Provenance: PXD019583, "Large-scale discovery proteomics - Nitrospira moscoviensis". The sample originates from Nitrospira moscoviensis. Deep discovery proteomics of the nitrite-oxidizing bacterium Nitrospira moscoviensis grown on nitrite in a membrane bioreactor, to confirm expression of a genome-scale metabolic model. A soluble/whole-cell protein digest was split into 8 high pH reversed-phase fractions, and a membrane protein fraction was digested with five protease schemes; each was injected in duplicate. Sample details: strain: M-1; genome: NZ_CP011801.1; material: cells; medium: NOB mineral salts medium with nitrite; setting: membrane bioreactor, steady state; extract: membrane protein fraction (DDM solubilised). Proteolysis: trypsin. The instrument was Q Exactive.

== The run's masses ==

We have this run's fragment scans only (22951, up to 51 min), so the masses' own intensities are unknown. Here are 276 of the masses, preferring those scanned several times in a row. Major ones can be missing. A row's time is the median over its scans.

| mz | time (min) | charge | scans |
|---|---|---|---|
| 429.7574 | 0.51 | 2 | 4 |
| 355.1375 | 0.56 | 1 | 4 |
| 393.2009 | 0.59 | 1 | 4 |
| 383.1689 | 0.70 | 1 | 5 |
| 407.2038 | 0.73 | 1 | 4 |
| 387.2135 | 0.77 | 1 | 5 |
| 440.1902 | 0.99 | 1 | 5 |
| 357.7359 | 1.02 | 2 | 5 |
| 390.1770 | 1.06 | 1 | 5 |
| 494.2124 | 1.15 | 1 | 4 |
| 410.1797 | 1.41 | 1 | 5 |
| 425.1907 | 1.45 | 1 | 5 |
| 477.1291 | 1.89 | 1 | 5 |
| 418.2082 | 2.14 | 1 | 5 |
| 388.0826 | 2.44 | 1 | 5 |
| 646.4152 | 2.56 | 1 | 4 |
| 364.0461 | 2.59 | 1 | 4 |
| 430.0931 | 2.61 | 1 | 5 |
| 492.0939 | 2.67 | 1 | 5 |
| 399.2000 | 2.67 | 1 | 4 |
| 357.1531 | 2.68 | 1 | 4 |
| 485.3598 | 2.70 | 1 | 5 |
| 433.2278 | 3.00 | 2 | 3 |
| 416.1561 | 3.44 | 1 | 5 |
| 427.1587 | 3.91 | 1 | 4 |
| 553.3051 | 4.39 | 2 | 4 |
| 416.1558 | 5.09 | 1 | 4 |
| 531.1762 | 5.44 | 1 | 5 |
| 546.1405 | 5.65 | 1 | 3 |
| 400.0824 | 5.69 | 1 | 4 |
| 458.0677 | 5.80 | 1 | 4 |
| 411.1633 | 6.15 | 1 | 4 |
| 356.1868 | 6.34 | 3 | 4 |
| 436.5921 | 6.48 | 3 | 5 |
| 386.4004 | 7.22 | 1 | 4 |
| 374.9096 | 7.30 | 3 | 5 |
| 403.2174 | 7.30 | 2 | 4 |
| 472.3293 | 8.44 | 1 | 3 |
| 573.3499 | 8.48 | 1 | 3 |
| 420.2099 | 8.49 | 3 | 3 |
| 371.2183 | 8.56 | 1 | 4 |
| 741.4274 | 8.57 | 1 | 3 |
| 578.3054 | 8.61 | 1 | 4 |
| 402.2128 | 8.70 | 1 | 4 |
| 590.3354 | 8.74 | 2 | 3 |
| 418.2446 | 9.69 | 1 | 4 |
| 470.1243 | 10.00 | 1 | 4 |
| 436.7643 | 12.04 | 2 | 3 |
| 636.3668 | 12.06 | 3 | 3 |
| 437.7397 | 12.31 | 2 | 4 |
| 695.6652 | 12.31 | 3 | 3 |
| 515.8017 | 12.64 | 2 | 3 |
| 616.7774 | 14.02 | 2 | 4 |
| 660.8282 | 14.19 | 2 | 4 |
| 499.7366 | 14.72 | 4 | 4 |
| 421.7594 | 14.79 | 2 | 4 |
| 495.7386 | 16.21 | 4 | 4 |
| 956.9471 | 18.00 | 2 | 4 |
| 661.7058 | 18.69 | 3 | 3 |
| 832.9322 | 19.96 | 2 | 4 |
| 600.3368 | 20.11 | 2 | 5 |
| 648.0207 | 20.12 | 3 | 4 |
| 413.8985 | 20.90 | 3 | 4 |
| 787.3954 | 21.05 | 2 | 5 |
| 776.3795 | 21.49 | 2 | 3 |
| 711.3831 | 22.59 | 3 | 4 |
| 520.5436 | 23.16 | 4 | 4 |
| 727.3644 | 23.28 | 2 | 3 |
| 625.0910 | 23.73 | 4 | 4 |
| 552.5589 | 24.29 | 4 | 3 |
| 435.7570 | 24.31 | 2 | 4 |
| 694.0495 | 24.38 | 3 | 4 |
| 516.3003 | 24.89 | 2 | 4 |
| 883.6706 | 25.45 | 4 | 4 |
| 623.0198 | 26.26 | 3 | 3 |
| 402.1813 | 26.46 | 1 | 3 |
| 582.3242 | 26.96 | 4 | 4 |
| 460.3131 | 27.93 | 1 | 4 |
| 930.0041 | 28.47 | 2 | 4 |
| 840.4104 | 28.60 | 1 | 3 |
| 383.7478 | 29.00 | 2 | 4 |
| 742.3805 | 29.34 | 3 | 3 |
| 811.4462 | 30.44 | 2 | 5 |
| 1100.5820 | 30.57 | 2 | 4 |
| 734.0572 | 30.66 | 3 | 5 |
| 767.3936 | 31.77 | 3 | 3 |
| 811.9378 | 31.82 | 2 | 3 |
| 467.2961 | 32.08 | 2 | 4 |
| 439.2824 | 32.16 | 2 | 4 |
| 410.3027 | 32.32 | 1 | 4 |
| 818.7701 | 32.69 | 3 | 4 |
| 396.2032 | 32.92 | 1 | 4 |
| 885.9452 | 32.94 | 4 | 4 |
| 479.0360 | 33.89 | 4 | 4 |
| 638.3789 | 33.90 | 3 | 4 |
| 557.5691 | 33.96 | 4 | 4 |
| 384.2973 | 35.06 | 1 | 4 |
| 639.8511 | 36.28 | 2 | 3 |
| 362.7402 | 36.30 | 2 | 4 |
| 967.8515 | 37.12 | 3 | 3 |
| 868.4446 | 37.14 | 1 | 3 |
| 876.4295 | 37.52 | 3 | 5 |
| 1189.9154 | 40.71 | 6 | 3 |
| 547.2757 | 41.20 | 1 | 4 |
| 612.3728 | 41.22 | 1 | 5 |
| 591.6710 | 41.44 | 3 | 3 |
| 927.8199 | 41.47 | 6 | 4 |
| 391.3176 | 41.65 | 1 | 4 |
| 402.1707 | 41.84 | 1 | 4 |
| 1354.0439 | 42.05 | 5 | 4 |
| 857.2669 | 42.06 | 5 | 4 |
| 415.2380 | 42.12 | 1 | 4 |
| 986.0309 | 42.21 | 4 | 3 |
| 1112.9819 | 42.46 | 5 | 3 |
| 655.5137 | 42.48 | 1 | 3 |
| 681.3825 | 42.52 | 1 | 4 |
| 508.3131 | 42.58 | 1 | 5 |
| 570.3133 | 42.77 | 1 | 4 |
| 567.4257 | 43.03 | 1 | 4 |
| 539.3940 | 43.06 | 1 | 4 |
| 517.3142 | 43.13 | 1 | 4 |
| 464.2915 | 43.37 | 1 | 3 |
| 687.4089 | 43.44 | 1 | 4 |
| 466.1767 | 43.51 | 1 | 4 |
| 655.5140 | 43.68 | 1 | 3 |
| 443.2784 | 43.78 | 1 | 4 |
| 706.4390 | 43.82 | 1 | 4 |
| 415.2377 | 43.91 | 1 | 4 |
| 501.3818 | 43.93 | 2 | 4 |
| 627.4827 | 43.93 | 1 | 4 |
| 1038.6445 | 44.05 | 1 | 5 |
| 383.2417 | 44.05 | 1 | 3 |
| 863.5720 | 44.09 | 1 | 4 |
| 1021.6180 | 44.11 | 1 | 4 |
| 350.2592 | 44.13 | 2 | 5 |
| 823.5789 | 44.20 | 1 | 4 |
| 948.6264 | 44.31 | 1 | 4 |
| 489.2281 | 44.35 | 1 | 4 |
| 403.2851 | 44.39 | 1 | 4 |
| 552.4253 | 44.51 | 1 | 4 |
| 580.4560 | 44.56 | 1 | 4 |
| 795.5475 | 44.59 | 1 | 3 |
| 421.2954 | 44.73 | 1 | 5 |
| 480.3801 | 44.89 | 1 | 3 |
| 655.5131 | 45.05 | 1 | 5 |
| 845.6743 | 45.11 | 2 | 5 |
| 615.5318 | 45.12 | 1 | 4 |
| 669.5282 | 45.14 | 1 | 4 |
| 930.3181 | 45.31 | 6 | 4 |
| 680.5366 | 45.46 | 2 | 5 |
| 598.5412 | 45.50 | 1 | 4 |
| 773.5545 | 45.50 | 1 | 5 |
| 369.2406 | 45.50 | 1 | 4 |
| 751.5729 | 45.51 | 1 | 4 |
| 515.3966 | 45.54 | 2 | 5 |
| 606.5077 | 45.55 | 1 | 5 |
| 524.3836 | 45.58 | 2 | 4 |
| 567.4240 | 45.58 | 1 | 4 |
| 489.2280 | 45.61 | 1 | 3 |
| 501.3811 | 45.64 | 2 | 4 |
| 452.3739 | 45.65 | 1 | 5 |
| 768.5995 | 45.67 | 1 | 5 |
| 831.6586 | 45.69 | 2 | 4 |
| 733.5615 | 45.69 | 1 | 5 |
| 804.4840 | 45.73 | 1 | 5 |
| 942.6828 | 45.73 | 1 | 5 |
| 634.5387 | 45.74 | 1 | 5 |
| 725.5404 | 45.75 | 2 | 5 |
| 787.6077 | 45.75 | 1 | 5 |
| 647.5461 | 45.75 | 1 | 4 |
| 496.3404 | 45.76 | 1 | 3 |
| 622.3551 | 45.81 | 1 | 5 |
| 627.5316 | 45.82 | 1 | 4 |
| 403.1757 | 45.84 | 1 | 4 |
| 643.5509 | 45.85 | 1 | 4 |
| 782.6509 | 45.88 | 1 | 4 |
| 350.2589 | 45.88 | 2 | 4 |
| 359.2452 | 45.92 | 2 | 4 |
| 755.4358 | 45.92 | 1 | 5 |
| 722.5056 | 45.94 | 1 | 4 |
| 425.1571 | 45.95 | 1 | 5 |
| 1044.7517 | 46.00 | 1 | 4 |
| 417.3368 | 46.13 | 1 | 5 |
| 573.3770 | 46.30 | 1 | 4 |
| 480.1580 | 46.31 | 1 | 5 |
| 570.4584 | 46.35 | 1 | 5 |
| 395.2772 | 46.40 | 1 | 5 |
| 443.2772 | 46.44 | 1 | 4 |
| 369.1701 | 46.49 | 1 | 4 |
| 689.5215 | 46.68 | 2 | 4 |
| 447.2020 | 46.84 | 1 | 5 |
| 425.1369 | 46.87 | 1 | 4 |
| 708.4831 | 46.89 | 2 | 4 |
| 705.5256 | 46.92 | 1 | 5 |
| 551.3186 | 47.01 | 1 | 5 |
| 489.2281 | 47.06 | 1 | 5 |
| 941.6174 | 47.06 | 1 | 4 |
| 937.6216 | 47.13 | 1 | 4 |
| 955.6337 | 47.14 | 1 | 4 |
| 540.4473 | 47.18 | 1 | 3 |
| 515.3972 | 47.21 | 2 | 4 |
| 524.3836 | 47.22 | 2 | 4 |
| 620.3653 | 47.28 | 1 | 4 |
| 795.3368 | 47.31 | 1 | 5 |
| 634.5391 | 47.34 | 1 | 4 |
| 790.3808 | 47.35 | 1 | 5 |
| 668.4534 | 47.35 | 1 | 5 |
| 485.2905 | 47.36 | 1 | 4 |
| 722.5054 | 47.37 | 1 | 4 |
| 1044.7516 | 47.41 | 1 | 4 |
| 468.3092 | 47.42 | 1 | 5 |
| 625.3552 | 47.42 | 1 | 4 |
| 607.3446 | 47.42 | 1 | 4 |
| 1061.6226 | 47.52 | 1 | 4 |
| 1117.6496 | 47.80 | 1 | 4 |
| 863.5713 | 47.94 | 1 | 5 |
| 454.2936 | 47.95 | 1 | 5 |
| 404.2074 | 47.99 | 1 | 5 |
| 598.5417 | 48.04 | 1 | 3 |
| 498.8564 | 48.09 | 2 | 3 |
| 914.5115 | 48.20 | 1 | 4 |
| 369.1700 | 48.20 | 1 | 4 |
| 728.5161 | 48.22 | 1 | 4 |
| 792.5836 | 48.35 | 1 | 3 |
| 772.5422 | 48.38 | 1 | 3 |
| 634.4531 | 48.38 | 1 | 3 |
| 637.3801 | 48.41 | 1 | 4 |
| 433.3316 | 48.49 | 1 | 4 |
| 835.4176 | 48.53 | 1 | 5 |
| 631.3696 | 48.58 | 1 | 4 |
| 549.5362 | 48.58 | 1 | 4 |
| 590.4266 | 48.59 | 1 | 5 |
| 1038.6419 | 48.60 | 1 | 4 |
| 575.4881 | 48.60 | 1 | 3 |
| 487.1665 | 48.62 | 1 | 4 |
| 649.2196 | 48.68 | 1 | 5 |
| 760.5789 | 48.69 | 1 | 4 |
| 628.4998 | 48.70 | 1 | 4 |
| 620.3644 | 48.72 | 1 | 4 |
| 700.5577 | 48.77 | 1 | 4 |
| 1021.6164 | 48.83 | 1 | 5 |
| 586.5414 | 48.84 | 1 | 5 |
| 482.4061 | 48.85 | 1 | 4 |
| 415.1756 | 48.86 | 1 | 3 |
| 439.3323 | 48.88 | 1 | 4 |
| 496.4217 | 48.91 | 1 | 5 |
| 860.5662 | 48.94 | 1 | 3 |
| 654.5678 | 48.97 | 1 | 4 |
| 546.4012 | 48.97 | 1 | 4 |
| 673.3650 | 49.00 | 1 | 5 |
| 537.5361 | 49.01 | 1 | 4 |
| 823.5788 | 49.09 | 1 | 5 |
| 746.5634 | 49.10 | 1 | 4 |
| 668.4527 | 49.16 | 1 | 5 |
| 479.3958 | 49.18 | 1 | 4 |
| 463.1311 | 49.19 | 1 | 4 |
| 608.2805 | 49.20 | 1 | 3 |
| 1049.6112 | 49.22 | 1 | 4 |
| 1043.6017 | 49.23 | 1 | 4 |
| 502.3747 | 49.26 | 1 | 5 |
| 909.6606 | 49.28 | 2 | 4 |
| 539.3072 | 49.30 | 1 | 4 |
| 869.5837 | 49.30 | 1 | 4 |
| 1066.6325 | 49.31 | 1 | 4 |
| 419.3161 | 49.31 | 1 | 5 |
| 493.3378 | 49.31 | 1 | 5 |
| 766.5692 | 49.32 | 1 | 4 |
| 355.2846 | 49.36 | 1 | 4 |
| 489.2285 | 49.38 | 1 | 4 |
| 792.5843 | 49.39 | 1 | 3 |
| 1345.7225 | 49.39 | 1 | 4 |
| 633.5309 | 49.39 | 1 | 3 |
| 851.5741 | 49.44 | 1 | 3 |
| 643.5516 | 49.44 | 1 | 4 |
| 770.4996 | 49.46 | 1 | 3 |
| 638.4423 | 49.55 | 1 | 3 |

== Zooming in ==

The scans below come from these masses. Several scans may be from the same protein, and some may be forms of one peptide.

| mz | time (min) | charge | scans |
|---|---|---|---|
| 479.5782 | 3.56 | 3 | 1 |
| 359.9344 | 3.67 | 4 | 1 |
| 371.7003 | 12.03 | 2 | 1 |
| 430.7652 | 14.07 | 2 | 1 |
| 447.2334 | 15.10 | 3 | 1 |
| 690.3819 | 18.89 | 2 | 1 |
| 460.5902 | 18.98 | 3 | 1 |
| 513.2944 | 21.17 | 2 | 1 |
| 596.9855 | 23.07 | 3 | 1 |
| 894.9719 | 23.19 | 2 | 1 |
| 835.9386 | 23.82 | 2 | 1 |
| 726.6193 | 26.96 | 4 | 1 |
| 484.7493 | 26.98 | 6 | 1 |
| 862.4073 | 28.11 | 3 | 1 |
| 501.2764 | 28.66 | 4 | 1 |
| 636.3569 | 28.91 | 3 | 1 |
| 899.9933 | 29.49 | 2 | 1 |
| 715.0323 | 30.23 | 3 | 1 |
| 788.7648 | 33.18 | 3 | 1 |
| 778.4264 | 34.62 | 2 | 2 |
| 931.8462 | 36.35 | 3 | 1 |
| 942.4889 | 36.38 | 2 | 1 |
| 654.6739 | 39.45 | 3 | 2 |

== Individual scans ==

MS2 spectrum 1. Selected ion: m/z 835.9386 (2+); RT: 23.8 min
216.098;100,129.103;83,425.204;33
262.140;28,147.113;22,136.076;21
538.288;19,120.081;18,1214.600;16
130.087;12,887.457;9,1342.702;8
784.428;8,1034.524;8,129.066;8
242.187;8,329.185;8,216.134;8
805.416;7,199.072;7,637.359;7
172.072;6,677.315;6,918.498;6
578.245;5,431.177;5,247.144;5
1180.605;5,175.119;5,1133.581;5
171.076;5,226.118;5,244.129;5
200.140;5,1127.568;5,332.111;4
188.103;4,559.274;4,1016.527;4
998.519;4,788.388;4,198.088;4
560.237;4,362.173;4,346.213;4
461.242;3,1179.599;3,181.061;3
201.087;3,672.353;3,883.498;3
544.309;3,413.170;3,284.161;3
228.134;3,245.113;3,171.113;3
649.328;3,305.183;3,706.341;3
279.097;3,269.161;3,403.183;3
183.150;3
Peak labels: 147.11 y1 +K, 262.14 y2 +D, 425.20 y3 +Y, 538.29 y4 +I, 637.36 y5 +V, 784.43 y6 +F, 883.50 y7 +V, 998.52 y8 +D, 1127.57 y9 +E, 1214.60 y10 +S, 1342.70 y11 +K, 216.10 b2 +TN, 329.19 b3 +I, 544.31 b5 +KS, 788.39 b7 +ED, 887.46 b8 +V, 1034.52 b9 +F, 1133.58 b10 +V, 129.10 y1-H2O, 130.09 y1-NH3, 244.13 y2-H2O, 245.11 y2-NH3, 198.09 b2-H2O, 199.07 b2-NH3, 188.10 a2, 200.14 internal-NI-CO, 216.13 internal-KS, 228.13 internal-NI, 242.19 internal-IK, 247.14 internal-VF, 279.10 internal-YD, 332.11 internal-SED, 346.21 internal-VFV, 362.17 internal-DVF, 431.18 internal-SEDV, 461.24 internal-DVFV, 120.08 imm(F), 136.08 imm(Y)
Sequences that fit:
1. TNIKSEDVFVIYDK	very high

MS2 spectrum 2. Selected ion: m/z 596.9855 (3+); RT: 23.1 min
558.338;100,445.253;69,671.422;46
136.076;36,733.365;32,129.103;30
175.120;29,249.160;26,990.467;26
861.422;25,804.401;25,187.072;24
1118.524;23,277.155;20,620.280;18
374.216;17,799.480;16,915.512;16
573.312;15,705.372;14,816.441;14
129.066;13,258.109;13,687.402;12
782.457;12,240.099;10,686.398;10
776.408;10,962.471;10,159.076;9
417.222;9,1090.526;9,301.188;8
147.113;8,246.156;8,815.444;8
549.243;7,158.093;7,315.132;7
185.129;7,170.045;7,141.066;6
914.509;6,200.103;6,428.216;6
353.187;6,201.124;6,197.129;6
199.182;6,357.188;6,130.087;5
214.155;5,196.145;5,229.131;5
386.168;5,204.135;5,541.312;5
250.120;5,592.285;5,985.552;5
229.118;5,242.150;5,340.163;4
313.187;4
Peak labels: 175.12 y1 +R, 246.16 y2 +A, 374.22 y3 +Q, 445.25 y4 +A, 558.34 y5 +I, 671.42 y6 +I, 799.48 y7 +Q, 985.55 y9 +GE, 549.24 b4, 620.28 b5 +A, 733.37 b6 +I, 804.40 b7 +A, 861.42 b8 +G, 990.47 b9 +E, 1118.52 b10 +Q, 158.09 y1-NH3, 229.13 y2-NH3, 357.19 y3-NH3, 541.31 y5-NH3, 782.46 y7-NH3, 250.12 a2, 592.29 a5, 705.37 a6, 776.41 a7, 962.47 a9, 1090.53 a10, 129.07 internal-AG, 159.08 internal-DA-CO, 185.13 internal-AI, 187.07 internal-DA, 200.10 internal-AQ, 214.16 internal-QI-CO, 240.10 internal-EQ-H2O, 242.15 internal-QI, 258.11 internal-EQ, 313.19 internal-IAQ, 315.13 internal-GEQ, 386.17 internal-AGEQ, 428.22 internal-GEQI, 136.08 imm(Y)
Sequences that fit:
1. NYRDAIAGEQIIAQAR	very high

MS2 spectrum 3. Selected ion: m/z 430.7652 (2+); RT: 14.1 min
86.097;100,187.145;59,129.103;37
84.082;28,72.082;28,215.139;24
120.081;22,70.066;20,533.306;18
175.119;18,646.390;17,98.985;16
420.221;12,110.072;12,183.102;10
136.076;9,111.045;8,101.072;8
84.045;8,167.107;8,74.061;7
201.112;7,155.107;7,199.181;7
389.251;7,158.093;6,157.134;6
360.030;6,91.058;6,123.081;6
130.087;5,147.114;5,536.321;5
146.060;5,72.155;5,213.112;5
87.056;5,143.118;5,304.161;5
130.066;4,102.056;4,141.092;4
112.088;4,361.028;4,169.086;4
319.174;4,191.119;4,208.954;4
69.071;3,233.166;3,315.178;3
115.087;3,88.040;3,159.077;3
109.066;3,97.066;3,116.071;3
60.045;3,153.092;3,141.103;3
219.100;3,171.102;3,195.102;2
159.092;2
Peak labels: 175.12 y1 +R, 319.17 y3 +GS, 420.22 y4 +T, 533.31 y5 +L, 646.39 y6 +I, 215.14 b2 +TL, 158.09 y1-NH3, 74.06 a1, 187.15 a2, 159.08 internal-TG, 60.05 imm(S), 86.10 imm(L/I), 112.09 imm(R-NH3)
Sequences that fit:
1. TLILTGSR	very high

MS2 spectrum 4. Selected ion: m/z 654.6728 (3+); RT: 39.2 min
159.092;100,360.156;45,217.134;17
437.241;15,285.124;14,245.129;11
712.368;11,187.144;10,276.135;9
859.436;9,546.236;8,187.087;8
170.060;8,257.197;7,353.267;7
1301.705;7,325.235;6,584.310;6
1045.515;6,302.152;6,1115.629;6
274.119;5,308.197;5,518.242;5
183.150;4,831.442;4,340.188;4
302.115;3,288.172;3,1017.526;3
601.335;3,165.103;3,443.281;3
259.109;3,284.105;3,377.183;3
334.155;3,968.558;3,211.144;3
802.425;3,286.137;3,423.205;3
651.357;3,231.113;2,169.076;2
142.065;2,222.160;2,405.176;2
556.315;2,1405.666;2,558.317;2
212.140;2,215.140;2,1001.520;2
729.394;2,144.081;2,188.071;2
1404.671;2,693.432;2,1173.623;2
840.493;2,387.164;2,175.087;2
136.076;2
Peak labels: 302.15 y2 +WP, 257.20 b2 +KK, 693.43 b6, 840.49 b7 +F, 968.56 b8 +Q, 1115.63 b9 +F, 558.32 b9(2+), 1301.71 b10 +W, 651.36 b10(2+), 546.24 y4-H2O, 308.20 internal-PPL, 340.19 internal-PLE, 360.16 internal-PFD, 387.16 internal-EFQ-H2O, 405.18 internal-EFQ, 423.21 internal-FQF, 437.24 internal-PPLE, 584.31 internal-PPLEF, 712.37 internal-PPLEFQ, 159.09 imm(W)
Sequences that fit:
1. KKPPLEFQFWPFDWP	very high

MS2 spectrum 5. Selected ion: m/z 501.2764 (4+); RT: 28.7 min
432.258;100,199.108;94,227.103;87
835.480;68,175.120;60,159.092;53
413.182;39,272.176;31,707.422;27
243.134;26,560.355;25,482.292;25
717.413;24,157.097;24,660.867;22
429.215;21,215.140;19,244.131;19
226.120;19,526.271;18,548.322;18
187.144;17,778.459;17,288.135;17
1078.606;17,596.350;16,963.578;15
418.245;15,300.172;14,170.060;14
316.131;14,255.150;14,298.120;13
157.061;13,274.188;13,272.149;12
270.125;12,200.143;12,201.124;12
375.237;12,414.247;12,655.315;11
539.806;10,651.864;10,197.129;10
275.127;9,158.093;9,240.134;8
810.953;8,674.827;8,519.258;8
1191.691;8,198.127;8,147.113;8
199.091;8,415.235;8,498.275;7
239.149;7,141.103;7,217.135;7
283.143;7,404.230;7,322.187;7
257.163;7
Peak labels: 175.12 y1 +R, 274.19 y2 +V, 375.24 y3 +T, 432.26 y4 +G, 560.36 y5 +K, 707.42 y6 +F, 778.46 y7 +A, 835.48 y8 +G, 418.25 y8(2+), 963.58 y9 +K, 482.29 y9(2+), 1078.61 y10 +D, 539.81 y10(2+), 1191.69 y11 +L, 596.35 y11(2+), 660.87 y12(2+) +E, 717.41 y13(2+) +L, 157.10 b2 +GV, 158.09 y1-NH3, 257.16 y2-NH3, 414.25 y4-H2O, 415.24 y4-NH3, 651.86 y12-H2O(2+), 197.13 internal-VP, 199.11 internal-PE-CO, 201.12 internal-TV, 215.14 internal-LE-CO, 227.10 internal-PE, 243.13 internal-LE, 244.13 internal-DK, 272.18 internal-WL-CO, 288.14 internal-EW-CO, 298.12 internal-EW-H2O, 300.17 internal-WL, 316.13 internal-EW, 404.23 internal-KGAF, 413.18 internal-PEW, 429.22 internal-EWL, 526.27 internal-PEWL, 655.32 internal-PEWLE, 159.09 imm(W)
Sequences that fit:
1. GVPEWLELDKGAFKGTVR	very high

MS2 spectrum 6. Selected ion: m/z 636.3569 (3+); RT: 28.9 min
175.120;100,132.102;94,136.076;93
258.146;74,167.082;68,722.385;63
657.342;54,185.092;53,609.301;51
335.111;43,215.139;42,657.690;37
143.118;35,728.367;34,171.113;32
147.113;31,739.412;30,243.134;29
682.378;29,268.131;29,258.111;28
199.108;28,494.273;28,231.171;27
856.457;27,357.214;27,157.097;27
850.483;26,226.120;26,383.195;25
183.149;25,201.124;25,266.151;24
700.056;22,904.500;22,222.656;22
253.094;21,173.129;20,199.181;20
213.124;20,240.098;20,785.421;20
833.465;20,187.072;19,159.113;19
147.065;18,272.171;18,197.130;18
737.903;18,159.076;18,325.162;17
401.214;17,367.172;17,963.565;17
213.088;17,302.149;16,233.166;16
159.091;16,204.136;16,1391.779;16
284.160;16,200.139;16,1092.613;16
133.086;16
Peak labels: 132.10 y1 +L, 231.17 y2 +V, 159.08 b2 +TG, 258.15 b3 +V, 357.21 b4 +V, 494.27 b5 +H, 609.30 b6 +D, 722.39 b7 +I, 850.48 b8 +K, 963.57 b9 +I, 1092.61 b10 +E, 737.90 b14-H2O(2+), 266.15 internal-PSV-H2O, 284.16 internal-PSV
Sequences that fit:
1. TGVVHDIKIEEGLTPSVL	very high

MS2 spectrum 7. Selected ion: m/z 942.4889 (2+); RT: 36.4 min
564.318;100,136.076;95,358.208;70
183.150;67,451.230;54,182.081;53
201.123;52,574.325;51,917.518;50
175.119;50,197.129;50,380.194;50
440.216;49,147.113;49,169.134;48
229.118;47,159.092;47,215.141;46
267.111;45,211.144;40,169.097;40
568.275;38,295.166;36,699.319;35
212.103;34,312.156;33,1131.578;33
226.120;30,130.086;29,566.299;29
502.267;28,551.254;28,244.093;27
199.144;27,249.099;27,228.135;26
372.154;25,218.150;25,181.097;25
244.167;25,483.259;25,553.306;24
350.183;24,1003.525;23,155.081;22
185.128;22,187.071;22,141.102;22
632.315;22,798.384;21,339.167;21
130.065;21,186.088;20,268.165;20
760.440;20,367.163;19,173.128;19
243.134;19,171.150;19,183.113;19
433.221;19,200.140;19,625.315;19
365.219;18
Peak labels: 182.08 y1 +Y, 295.17 y2 +L, 267.11 b2 +EH, 380.19 b3 +I, 451.23 b4 +A, 564.32 b5 +L, 760.44 b7 +PV, 1003.53 b9 +NE, 502.27 b9(2+), 1131.58 b10 +Q, 566.30 b10(2+), 249.10 b2-H2O, 433.22 b4-H2O, 372.15 internal-NEQ, 440.22 internal-PVNE, 568.28 internal-PVNEQ, 699.32 internal-PVNEQM, 136.08 imm(Y)
Sequences that fit:
1. EHIALPVNEQMVVELY	very high

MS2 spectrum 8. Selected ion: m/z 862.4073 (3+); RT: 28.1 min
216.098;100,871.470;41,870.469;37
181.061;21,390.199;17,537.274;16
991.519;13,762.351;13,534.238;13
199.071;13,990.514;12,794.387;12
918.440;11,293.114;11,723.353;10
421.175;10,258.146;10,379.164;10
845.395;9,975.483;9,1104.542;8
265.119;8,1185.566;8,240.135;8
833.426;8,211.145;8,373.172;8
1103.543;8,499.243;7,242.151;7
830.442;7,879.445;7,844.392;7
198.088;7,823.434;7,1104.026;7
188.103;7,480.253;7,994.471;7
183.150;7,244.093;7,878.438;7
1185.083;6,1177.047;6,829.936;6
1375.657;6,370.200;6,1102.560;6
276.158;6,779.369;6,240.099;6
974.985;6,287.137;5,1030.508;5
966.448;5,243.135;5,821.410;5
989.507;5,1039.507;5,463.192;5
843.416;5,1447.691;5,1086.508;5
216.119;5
Peak labels: 276.16 y2 +EK, 390.20 y3 +N, 537.27 y4 +F, 723.35 y5 +W, 794.39 y6 +A, 994.47 y8 +AE, 918.44 y15(2+), 974.99 y16(2+) +L, 1039.51 y17(2+) +Q[+0.9840], 1104.03 y18(2+) +E, 1185.57 y19(2+) +Y, 216.10 b2 +SQ, 379.16 b3 +Y, 258.15 y2-H2O, 373.17 y3-NH3, 1030.51 y17-H2O(2+), 1177.05 y19-NH3(2+), 198.09 b2-H2O, 199.07 b2-NH3, 188.10 a2, 243.14 internal-Q[+0.9840]L, 244.09 internal-NE, 265.12 internal-YE-CO, 293.11 internal-YE, 421.18 internal-QYE, 534.24 internal-EAWF, 975.48 y16(2+) isotope
Sequences that fit:
1. SQYEQ[+0.9840]LAEQNRKDAEAWFNEK	moderate
2. SQYEQLAEQN[+0.9840]RKDAEAWFNEK	very low
3. SQYEQLAEQNRKDAEAWFNEK with an M+1 precursor	very low

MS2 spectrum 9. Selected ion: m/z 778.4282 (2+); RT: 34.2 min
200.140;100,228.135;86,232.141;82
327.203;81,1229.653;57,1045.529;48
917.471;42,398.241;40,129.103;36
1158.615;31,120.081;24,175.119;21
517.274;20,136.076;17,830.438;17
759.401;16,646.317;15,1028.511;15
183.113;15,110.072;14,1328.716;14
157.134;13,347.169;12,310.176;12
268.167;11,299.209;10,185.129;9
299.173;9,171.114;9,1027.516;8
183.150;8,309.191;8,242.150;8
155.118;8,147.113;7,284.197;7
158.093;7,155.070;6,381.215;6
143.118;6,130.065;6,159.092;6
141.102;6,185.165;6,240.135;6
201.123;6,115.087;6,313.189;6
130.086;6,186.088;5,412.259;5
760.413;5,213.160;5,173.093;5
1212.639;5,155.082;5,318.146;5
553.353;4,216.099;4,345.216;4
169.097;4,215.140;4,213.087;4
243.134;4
Peak labels: 175.12 y1 +R, 232.14 y2 +G, 347.17 y3 +D, 517.27 y5 +AV, 646.32 y6 +E, 759.40 y7 +L, 830.44 y8 +A, 917.47 y9 +S, 1045.53 y10 +Q, 1158.62 y11 +I, 1229.65 y12 +A, 1328.72 y13 +V, 228.14 b2 +NL, 327.20 b3 +V, 398.24 b4 +A, 158.09 y1-NH3, 1027.52 y10-H2O, 1028.51 y10-NH3, 309.19 b3-H2O, 310.18 b3-NH3, 381.22 b4-NH3, 200.14 a2, 299.21 a3, 143.12 internal-VA-CO, 157.13 internal-AI-CO, 171.11 internal-VA, 185.13 internal-AI, 185.17 internal-LV-CO, 213.16 internal-LV, 215.14 internal-LE-CO, 216.10 internal-QS, 242.15 internal-IQ, 243.13 internal-LE, 284.20 internal-LVA, 313.19 internal-AIQ, 412.26 internal-VAIQ
Sequences that fit:
1. NLVAIQSALEAVDGR	very high

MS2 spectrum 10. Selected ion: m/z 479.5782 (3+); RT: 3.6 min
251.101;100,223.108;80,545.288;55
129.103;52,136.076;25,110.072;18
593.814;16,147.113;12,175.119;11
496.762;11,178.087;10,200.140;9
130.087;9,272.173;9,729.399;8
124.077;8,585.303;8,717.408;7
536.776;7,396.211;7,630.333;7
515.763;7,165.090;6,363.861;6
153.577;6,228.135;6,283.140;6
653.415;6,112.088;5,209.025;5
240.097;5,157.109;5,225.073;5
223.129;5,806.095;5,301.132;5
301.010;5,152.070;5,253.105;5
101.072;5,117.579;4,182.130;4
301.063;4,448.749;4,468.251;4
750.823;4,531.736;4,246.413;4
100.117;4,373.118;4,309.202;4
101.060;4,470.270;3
Peak labels: 175.12 y1 +R, 272.17 y2 +P, 468.25 y8(2+), 496.76 y9(2+) +G, 545.29 y10(2+) +P, 363.86 y10(3+), 593.81 y11(2+) +P, 396.21 y11(3+), 251.10 b2 +SY, 157.11 y1-H2O, 536.78 y10-NH3(2+), 585.30 y11-NH3(2+), 223.11 a2, 283.14 internal-PGQ, 101.07 imm(Q), 110.07 imm(H), 112.09 imm(R-NH3), 136.08 imm(Y)
Sequences that fit:
1. SYPPGQHGQGRPR	very high

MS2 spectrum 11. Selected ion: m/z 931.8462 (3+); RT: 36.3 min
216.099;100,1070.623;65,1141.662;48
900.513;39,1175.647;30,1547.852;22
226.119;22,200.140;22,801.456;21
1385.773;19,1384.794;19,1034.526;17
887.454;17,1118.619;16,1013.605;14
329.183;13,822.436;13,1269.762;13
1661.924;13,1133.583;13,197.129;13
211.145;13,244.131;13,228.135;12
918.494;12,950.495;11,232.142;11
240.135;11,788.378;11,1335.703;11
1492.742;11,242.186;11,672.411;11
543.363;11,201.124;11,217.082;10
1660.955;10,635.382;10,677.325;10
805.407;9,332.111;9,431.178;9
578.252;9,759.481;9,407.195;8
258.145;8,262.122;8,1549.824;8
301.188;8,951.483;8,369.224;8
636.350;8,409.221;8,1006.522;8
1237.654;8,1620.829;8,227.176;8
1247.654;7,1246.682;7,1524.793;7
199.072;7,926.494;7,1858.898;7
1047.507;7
Compared with scan 1, the neutral mass is about 1122.65 Da heavier. The peaks in common include that scan's b2, b3, b7, b8, b9 and b10. Shifted by that mass: scan 1's y1 to 1269.76 (y12 here), y2 to 1384.79 (y13 here), y3 to 1547.85 (y14 here), y4 to 1660.96 (y15 here).
Peak labels: 232.14 y2 +GR, 543.36 y5 +VLV, 672.41 y6 +E, 801.46 y7 +E, 900.51 y8 +V, 1013.61 y9 +I, 1070.62 y10 +G, 1141.66 y11 +A, 1269.76 y12 +K, 635.38 y12(2+), 1384.79 y13 +D, 1547.85 y14 +Y, 1660.96 y15 +I, 216.10 b2 +TN, 329.18 b3 +I, 788.38 b7, 887.45 b8 +V, 1034.53 b9 +F, 1133.58 b10 +V, 1246.68 b11 +I, 1524.79 b13 +YD, 199.07 b2-NH3, 301.19 a3, 1006.52 a9, 200.14 internal-KA, 217.08 internal-SE, 228.14 internal-NI, 242.19 internal-IK, 244.13 internal-DK, 332.11 internal-SED, 407.20 internal-YDK, 431.18 internal-SEDV
Sequences that fit:
1. TNIKSEDVFVIYDKAGIVEEVLVGR	very high

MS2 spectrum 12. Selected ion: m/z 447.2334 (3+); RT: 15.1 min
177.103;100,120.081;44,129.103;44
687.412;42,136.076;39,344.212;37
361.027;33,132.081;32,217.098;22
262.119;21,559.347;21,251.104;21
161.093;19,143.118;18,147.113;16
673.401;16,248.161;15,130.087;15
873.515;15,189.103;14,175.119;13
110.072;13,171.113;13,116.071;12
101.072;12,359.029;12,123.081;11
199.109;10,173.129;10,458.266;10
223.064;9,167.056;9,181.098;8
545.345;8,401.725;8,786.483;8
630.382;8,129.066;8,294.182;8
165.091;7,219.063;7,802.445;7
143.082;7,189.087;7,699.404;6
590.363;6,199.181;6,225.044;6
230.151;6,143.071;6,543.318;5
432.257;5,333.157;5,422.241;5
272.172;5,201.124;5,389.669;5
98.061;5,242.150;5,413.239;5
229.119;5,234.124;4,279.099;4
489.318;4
Peak labels: 147.11 y1 +K, 432.26 y3 +RE, 545.35 y4 +L, 673.40 y5 +Q, 786.48 y6 +L, 873.52 y7 +S, 189.09 b2 +TS, 129.10 y1-H2O, 130.09 y1-NH3, 161.09 a2, 101.07 imm(Q), 136.08 imm(Y)
Sequences that fit:
1. TSDYSLQLREK	very high

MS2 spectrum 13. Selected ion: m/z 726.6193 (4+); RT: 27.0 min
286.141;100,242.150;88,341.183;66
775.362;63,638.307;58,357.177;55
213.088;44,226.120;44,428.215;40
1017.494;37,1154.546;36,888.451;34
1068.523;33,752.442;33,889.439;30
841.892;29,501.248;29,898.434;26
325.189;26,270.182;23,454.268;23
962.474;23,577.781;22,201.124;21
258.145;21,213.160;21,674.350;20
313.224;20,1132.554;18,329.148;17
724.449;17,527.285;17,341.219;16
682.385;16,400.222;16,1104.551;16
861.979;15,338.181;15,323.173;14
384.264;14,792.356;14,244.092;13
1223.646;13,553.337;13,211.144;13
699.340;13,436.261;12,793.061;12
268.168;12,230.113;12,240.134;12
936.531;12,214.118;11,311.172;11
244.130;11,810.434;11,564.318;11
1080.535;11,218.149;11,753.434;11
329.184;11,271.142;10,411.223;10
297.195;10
Peak labels: 338.18 y2 +YR, 501.25 y3 +Y, 638.31 y4 +H, 775.36 y5 +H, 888.45 y6 +I, 1017.49 y7 +E, 1154.55 y8 +H, 577.78 y8(2+), 792.36 y12(2+), 841.89 y13(2+) +V, 898.43 y14(2+) +I, 962.47 y15(2+) +K, 1068.52 y17(2+) +PD, 1132.55 y19(2+) +GA, 793.06 y20(3+) +L, 286.14 b3 +ADV, 357.18 b4 +A, 428.22 b5 +A, 527.29 b6 +V, 889.44 y14-H2O(2+), 258.15 a3, 329.18 a4, 400.22 a5, 213.09 internal-PD, 213.16 internal-VL, 226.12 internal-GAP, 242.15 internal-VAA, 244.13 internal-DK, 270.18 internal-VLG, 341.18 internal-PDK, 341.22 internal-VAAV, 454.27 internal-PDKI, 553.34 internal-PDKIV
Sequences that fit:
1. ADVAAVLGAPDKIVEANDHEIHHYYR	very high

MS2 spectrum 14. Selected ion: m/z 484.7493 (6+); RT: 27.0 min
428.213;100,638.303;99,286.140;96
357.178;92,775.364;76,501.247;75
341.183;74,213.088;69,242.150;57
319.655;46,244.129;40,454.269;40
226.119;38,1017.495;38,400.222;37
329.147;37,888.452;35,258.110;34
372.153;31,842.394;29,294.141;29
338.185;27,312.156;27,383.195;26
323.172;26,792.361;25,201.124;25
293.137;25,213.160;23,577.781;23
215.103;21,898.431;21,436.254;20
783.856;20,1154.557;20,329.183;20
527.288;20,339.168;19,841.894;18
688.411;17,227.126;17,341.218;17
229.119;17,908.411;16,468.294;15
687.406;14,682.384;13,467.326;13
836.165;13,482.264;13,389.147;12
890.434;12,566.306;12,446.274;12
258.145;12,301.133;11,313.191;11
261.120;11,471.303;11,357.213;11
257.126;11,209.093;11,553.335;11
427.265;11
The same neutral mass as scan 13, at another charge and at about the same time. Recurring here: that scan's y5, y6, y7, y8, y8(2+), y12(2+), y13(2+) and y14(2+).
Peak labels: 338.19 y2 +YR, 501.25 y3 +Y, 638.30 y4 +H, 319.66 y4(2+), 775.36 y5 +H, 888.45 y6 +I, 1017.50 y7 +E, 1154.56 y8 +H, 577.78 y8(2+), 792.36 y12(2+), 841.89 y13(2+) +V, 898.43 y14(2+) +I, 286.14 b3 +ADV, 357.18 b4 +A, 428.21 b5 +A, 527.29 b6 +V, 339.17 b4-H2O, 258.15 a3, 329.18 a4, 400.22 a5, 201.12 internal-VE-CO, 213.09 internal-PD, 213.16 internal-VL, 215.10 internal-DV, 226.12 internal-GAP, 229.12 internal-VE, 242.15 internal-VAA, 244.13 internal-DK, 301.13 internal-HY, 341.18 internal-PDK, 341.22 internal-VAAV, 357.21 internal-DKI, 454.27 internal-PDKI, 553.34 internal-PDKIV, 682.38 internal-PDKIVE, 842.39 y13(2+) isotope
Sequences that fit:
1. ADVAAVLGAPDKIVEANDHEIHHYYR	very high

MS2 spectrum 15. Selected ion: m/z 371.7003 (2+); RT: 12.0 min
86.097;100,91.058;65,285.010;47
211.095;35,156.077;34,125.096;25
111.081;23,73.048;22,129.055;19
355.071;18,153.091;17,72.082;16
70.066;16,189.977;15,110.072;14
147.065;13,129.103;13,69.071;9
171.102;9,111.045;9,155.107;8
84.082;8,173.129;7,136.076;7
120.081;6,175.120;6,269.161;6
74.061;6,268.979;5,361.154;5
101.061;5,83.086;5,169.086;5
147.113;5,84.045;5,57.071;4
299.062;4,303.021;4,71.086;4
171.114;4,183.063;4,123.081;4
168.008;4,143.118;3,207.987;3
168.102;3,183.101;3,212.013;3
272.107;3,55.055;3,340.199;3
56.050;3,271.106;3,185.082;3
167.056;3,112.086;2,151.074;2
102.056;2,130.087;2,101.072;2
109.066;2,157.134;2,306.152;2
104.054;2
Peak labels: 156.08 y1 +H, 269.16 y2 +I, 340.20 y3 +A, 171.11 b2 +IG, 306.15 y6-H2O(2+), 143.12 a2, 361.15 internal-GTMA, 74.06 imm(T), 86.10 imm(L/I), 104.05 imm(M), 110.07 imm(H)
Sequences that fit:
1. IGTMAIH	high

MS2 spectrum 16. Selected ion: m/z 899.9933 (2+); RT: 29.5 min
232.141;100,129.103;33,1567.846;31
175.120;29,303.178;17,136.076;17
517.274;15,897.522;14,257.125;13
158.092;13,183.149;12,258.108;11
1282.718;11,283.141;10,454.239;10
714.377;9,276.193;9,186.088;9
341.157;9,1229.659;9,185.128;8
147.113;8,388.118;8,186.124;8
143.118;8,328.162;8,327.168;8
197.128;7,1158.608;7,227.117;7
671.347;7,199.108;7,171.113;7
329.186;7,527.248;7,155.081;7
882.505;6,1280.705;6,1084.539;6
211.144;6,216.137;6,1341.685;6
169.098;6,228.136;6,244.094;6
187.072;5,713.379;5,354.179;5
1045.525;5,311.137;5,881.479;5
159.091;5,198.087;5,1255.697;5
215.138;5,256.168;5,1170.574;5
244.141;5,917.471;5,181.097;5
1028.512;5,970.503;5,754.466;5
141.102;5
Compared with scan 9, this peptide measures about 243.13 Da heavier. The peaks in common include that scan's y1, y2, y5, y9, y10, y11 and y12.
Peak labels: 175.12 y1 +R, 232.14 y2 +G, 517.27 y5 +AVD, 917.47 y9, 1045.53 y10 +Q, 1158.61 y11 +I, 1229.66 y12 +A, 244.14 b2 +SR, 754.47 b7, 1282.72 b12, 1567.85 b15 +AVD, 158.09 y1-NH3, 1028.51 y10-NH3, 227.12 b2-NH3, 341.16 b3-NH3, 454.24 b4-NH3, 143.12 internal-VA-CO, 171.11 internal-VA, 185.13 internal-AI, 228.14 internal-NL
Sequences that fit:
1. SRNLVAIQSALEAVDGR	very high

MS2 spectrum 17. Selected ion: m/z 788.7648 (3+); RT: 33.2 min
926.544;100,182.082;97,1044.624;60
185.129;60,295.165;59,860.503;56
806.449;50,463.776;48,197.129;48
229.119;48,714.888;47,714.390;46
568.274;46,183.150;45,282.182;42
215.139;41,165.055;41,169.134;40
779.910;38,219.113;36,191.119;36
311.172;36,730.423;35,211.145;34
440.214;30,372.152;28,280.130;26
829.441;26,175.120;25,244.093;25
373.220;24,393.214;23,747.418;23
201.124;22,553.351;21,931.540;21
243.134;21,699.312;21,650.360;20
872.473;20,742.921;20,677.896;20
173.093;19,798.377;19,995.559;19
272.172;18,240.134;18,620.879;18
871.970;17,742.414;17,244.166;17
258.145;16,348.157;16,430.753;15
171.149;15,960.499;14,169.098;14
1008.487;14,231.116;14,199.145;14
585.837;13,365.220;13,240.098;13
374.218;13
Relative to scan 7, this peptide measures about 480.31 Da heavier. Recurring here: that scan's y1 and y2. Moved by the same mass, divided by the ion's charge: scan 7's b2 to 747.42 (b7 here), b3 to 860.50 (b8 here), b4 to 931.54 (b9 here), b5 to 1044.62 (b10 here), b9(2+) to 742.41 (b14(2+) here).
Peak labels: 182.08 y1 +Y, 295.17 y2 +L, 185.13 b2 +AL, 282.18 b3 +P, 747.42 b7, 860.50 b8 +I, 430.75 b8(2+), 931.54 b9 +A, 1044.62 b10 +L, 620.88 b12(2+) +PV, 677.90 b13(2+) +N, 742.41 b14(2+) +E, 806.45 b15(2+) +Q, 871.97 b16(2+) +M, 311.17 internal-PVN, 372.15 internal-NEQ, 440.21 internal-PVNE, 568.27 internal-PVNEQ, 699.31 internal-PVNEQM, 742.92 b14(2+) isotope, 872.47 b16(2+) isotope
Sequences that fit:
1. ALPAKEHIALPVNEQMVVELY	very high

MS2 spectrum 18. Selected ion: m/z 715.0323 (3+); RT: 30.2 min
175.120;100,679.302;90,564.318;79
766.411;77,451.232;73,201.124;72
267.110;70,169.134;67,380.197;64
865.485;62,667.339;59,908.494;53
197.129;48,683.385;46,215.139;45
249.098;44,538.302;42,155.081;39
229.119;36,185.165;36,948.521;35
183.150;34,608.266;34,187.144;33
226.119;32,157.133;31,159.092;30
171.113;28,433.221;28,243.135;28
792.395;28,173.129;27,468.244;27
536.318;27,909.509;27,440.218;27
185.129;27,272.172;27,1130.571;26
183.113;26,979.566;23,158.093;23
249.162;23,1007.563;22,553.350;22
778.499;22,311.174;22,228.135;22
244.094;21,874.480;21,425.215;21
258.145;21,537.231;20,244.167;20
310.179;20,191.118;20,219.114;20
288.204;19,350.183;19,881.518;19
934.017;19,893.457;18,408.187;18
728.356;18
Relative to scan 7, this peptide measures about 259.11 Da heavier. Recurring here: scan 7's b2, b3, b4 and b5.
Peak labels: 175.12 y1 +R, 425.22 y3 +YS, 538.30 y4 +L, 667.34 y5 +E, 766.41 y6 +V, 865.49 y7 +V, 267.11 b2 +EH, 380.20 b3 +I, 451.23 b4 +A, 226.12 b4(2+), 564.32 b5 +L, 874.48 b8 +PVN, 158.09 y1-NH3, 408.19 y3-NH3, 948.52 y8-CH4SO, 249.10 b2-H2O, 433.22 b4-H2O, 536.32 a5, 311.17 internal-PVN, 440.22 internal-PVNE
Sequences that fit:
1. EHIALPVNEQM[+15.9949]VVELYSR	very high

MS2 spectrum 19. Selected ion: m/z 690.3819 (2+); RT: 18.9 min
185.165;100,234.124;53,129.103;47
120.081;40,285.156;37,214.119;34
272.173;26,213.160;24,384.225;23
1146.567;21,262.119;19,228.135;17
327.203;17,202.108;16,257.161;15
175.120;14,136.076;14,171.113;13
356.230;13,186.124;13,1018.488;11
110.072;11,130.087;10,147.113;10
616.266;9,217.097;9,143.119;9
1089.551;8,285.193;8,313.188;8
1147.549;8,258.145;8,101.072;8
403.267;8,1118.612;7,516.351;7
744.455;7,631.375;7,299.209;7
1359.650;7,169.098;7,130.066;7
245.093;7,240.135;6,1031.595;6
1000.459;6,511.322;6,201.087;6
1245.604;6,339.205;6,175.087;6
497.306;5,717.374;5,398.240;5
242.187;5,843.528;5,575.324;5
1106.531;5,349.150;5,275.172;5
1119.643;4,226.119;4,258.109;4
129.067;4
Peak labels: 147.11 y1 +K, 275.17 y2 +Q, 403.27 y3 +K, 516.35 y4 +L, 631.38 y5 +D, 744.46 y6 +I, 843.53 y7 +V, 1031.60 y9 +ST, 262.12 b2 +NF, 349.15 b3 +S, 129.10 y1-H2O, 130.09 y1-NH3, 257.16 y2-H2O, 258.15 y2-NH3, 245.09 b2-NH3, 234.12 a2, 101.07 imm(Q), 120.08 imm(F)
Sequences that fit:
1. NFSSTVIDLKQK	very high

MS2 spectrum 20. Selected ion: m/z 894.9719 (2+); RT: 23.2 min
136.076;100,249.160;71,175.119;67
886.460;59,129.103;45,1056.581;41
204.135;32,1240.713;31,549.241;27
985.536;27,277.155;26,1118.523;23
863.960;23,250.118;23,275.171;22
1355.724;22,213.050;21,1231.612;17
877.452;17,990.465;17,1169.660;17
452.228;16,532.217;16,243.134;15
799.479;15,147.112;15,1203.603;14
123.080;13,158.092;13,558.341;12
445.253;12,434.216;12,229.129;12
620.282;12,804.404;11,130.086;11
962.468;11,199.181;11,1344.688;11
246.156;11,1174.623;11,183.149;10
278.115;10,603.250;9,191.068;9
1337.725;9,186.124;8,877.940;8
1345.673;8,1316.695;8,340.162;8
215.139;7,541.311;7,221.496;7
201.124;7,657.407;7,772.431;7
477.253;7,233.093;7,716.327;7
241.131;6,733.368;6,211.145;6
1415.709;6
Same neutral mass as scan 2, at another charge and at about the same time. The peaks in common include that scan's b9, b10, y1, y2, y4, y5, y7 and y9.
Peak labels: 175.12 y1 +R, 246.16 y2 +A, 445.25 y4 +AQ, 558.34 y5 +I, 799.48 y7 +QI, 985.54 y9 +GE, 1056.58 y10 +A, 1169.66 y11 +I, 1240.71 y12 +A, 1355.72 y13 +D, 278.12 b2 +NY, 434.22 b3 +R, 549.24 b4 +D, 620.28 b5 +A, 733.37 b6 +I, 804.40 b7 +A, 990.47 b9 +GE, 1118.52 b10 +Q, 1231.61 b11 +I, 1344.69 b12 +I, 1415.71 b13 +A, 158.09 y1-NH3, 229.13 y2-NH3, 541.31 y5-NH3, 1337.73 y13-H2O, 532.22 b4-NH3, 603.25 b5-NH3, 716.33 b6-NH3, 250.12 a2, 962.47 a9, 1316.70 a12, 886.46 prec-NH3(2+), 136.08 imm(Y)
Sequences that fit:
1. NYRDAIAGEQIIAQAR	very high

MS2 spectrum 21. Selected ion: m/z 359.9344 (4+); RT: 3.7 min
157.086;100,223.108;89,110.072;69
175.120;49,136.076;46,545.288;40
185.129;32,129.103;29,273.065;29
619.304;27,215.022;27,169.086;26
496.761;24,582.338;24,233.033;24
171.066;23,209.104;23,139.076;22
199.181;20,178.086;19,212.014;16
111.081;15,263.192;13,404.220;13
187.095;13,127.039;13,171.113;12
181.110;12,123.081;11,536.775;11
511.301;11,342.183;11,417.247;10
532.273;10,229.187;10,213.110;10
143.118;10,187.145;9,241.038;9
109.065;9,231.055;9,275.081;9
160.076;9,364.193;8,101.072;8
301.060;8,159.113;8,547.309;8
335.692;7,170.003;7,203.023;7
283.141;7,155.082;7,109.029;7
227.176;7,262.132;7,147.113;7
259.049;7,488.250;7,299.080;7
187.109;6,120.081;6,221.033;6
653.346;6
Same neutral mass as scan 10, at another charge and at about the same time. Shared peaks include that scan's y1, y9(2+) and y10(2+).
Peak labels: 175.12 y1 +R, 335.69 y6(2+), 404.22 y7(2+) +H, 496.76 y9(2+) +GQ, 545.29 y10(2+) +P, 653.35 y6-NH3, 488.25 y9-NH3(2+), 536.78 y10-NH3(2+), 223.11 a2, 283.14 internal-PGQ, 101.07 imm(Q), 110.07 imm(H), 136.08 imm(Y)
Sequences that fit:
1. SYPPGQHGQGRPR	high

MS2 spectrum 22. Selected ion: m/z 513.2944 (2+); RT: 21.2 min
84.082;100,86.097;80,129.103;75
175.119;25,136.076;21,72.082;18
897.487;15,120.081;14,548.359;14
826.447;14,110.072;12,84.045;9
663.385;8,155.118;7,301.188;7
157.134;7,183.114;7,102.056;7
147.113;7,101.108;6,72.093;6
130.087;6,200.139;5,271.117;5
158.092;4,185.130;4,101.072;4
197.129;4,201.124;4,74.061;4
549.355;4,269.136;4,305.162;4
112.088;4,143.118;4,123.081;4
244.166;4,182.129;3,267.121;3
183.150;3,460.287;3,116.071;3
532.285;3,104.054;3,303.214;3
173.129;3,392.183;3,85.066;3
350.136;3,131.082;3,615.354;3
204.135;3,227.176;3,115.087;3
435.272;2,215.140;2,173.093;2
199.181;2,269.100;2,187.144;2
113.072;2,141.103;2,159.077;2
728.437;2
Peak labels: 175.12 y1 +R, 435.27 y3 +LF, 548.36 y4 +L, 663.39 y5 +D, 826.45 y6 +Y, 897.49 y7 +A, 200.14 b2 +KA, 158.09 y1-NH3, 305.16 y2-NH3, 182.13 b2-H2O, 183.11 b2-NH3, 101.11 a1, 350.14 internal-AYD, 392.18 internal-YDL, 84.08 imm(K-NH3), 86.10 imm(L/I), 112.09 imm(R-NH3), 120.08 imm(F), 136.08 imm(Y)
Sequences that fit:
1. KAYDLLFR	very high

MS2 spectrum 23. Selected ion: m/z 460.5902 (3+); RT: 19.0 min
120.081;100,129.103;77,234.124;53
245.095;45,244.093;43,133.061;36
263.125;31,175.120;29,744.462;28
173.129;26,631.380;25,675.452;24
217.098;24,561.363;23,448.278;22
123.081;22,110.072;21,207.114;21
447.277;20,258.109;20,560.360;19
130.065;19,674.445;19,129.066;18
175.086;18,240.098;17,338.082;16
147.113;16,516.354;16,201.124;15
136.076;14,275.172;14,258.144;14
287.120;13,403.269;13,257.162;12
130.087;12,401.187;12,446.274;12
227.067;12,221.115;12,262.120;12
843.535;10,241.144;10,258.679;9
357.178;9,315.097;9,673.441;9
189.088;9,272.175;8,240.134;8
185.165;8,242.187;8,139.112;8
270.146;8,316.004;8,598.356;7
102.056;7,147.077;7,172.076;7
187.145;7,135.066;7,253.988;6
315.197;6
The same neutral mass as scan 19, at another charge and at about the same time. Recurring here: that scan's b2, y1, y2, y3, y4, y5, y6 and y7.
Peak labels: 147.11 y1 +K, 275.17 y2 +Q, 403.27 y3 +K, 516.35 y4 +L, 258.68 y4(2+), 631.38 y5 +D, 744.46 y6 +I, 843.54 y7 +V, 262.12 b2 +NF, 129.10 y1-H2O, 130.09 y1-NH3, 257.16 y2-H2O, 258.14 y2-NH3, 245.10 b2-NH3, 234.12 a2, 120.08 imm(F)
Sequences that fit:
1. NFSSTVIDLKQK	very high

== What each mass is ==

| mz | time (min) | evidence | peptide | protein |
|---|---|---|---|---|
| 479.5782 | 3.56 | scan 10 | SYPPGQHGQGRPR | rpsD |
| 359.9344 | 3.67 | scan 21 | SYPPGQHGQGRPR | rpsD |
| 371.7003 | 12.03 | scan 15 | IGTMAIH | EfeO-type cupredoxin-like domain-containing protein (A0A0K2GHR1) |
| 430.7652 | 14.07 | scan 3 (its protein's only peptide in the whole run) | TLILTGSR | DNA binding HTH domain-containing protein (A0A0K2G7C4) (rests on one peptide) |
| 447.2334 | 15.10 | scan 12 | TSDYSLQLREK | rpsD |
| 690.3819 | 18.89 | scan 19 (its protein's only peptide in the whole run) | NFSSTVIDLKQK | secG (rests on one peptide) |
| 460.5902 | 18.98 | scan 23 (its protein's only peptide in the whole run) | NFSSTVIDLKQK | secG (rests on one peptide) |
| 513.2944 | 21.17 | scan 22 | KAYDLLFR | lpxA |
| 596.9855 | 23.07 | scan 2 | NYRDAIAGEQIIAQAR | Uncharacterized protein (A0A0K2GGW2) |
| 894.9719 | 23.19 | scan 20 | NYRDAIAGEQIIAQAR | Uncharacterized protein (A0A0K2GGW2) |
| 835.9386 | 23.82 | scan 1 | TNIKSEDVFVIYDK | Outer membrane protein assembly factor BamE domain-containing protein (A0A0K2G6X8) |
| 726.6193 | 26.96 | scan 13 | ADVAAVLGAPDKIVEANDHEIHHYYR | Outer membrane protein assembly factor BamE domain-containing protein (A0A0K2G6X8) |
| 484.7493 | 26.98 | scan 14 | ADVAAVLGAPDKIVEANDHEIHHYYR | Outer membrane protein assembly factor BamE domain-containing protein (A0A0K2G6X8) |
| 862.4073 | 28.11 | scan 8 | SQYEQ[+0.9840]LAEQNRKDAEAWFNEK (modification uncertain) | KRT10 of Homo sapiens (or a close relative), a contaminant |
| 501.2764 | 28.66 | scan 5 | GVPEWLELDKGAFKGTVR | rpsD |
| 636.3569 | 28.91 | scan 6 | TGVVHDIKIEEGLTPSVL | EfeO-type cupredoxin-like domain-containing protein (A0A0K2GHR1) |
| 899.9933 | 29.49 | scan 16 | SRNLVAIQSALEAVDGR | rpsD |
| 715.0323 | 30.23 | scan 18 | EHIALPVNEQM[+15.9949]VVELYSR | rpsD |
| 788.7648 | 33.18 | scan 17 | ALPAKEHIALPVNEQMVVELY | rpsD |
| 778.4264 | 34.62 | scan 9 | NLVAIQSALEAVDGR | rpsD |
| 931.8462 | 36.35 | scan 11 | TNIKSEDVFVIYDKAGIVEEVLVGR | Outer membrane protein assembly factor BamE domain-containing protein (A0A0K2G6X8) |
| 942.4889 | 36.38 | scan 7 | EHIALPVNEQMVVELY | rpsD |
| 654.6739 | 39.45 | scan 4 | KKPPLEFQFWPFDWP | Outer membrane protein assembly factor BamE domain-containing protein (A0A0K2G6X8) |

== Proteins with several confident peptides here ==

- Scans 1, 4, 11, 13 and 14: 4 peptides of Outer membrane protein assembly factor BamE domain-containing protein (NITMOv2_0246, A0A0K2G6X8). These scans cover residues 47-72 and 86-125 of its 125 residues.
- Scans 5, 7, 9, 10, 12, 16, 17, 18 and 21: 8 peptides of Small ribosomal subunit protein uS4 (rpsD, A0A0K2G9P3). These scans cover residues 37-60 and 151-208 of its 208 residues.
- Scans 6 and 15: 2 peptides of EfeO-type cupredoxin-like domain-containing protein (NITMOv2_4116, A0A0K2GHR1). These scans cover residues 27-44 and 132-138 of its 138 residues.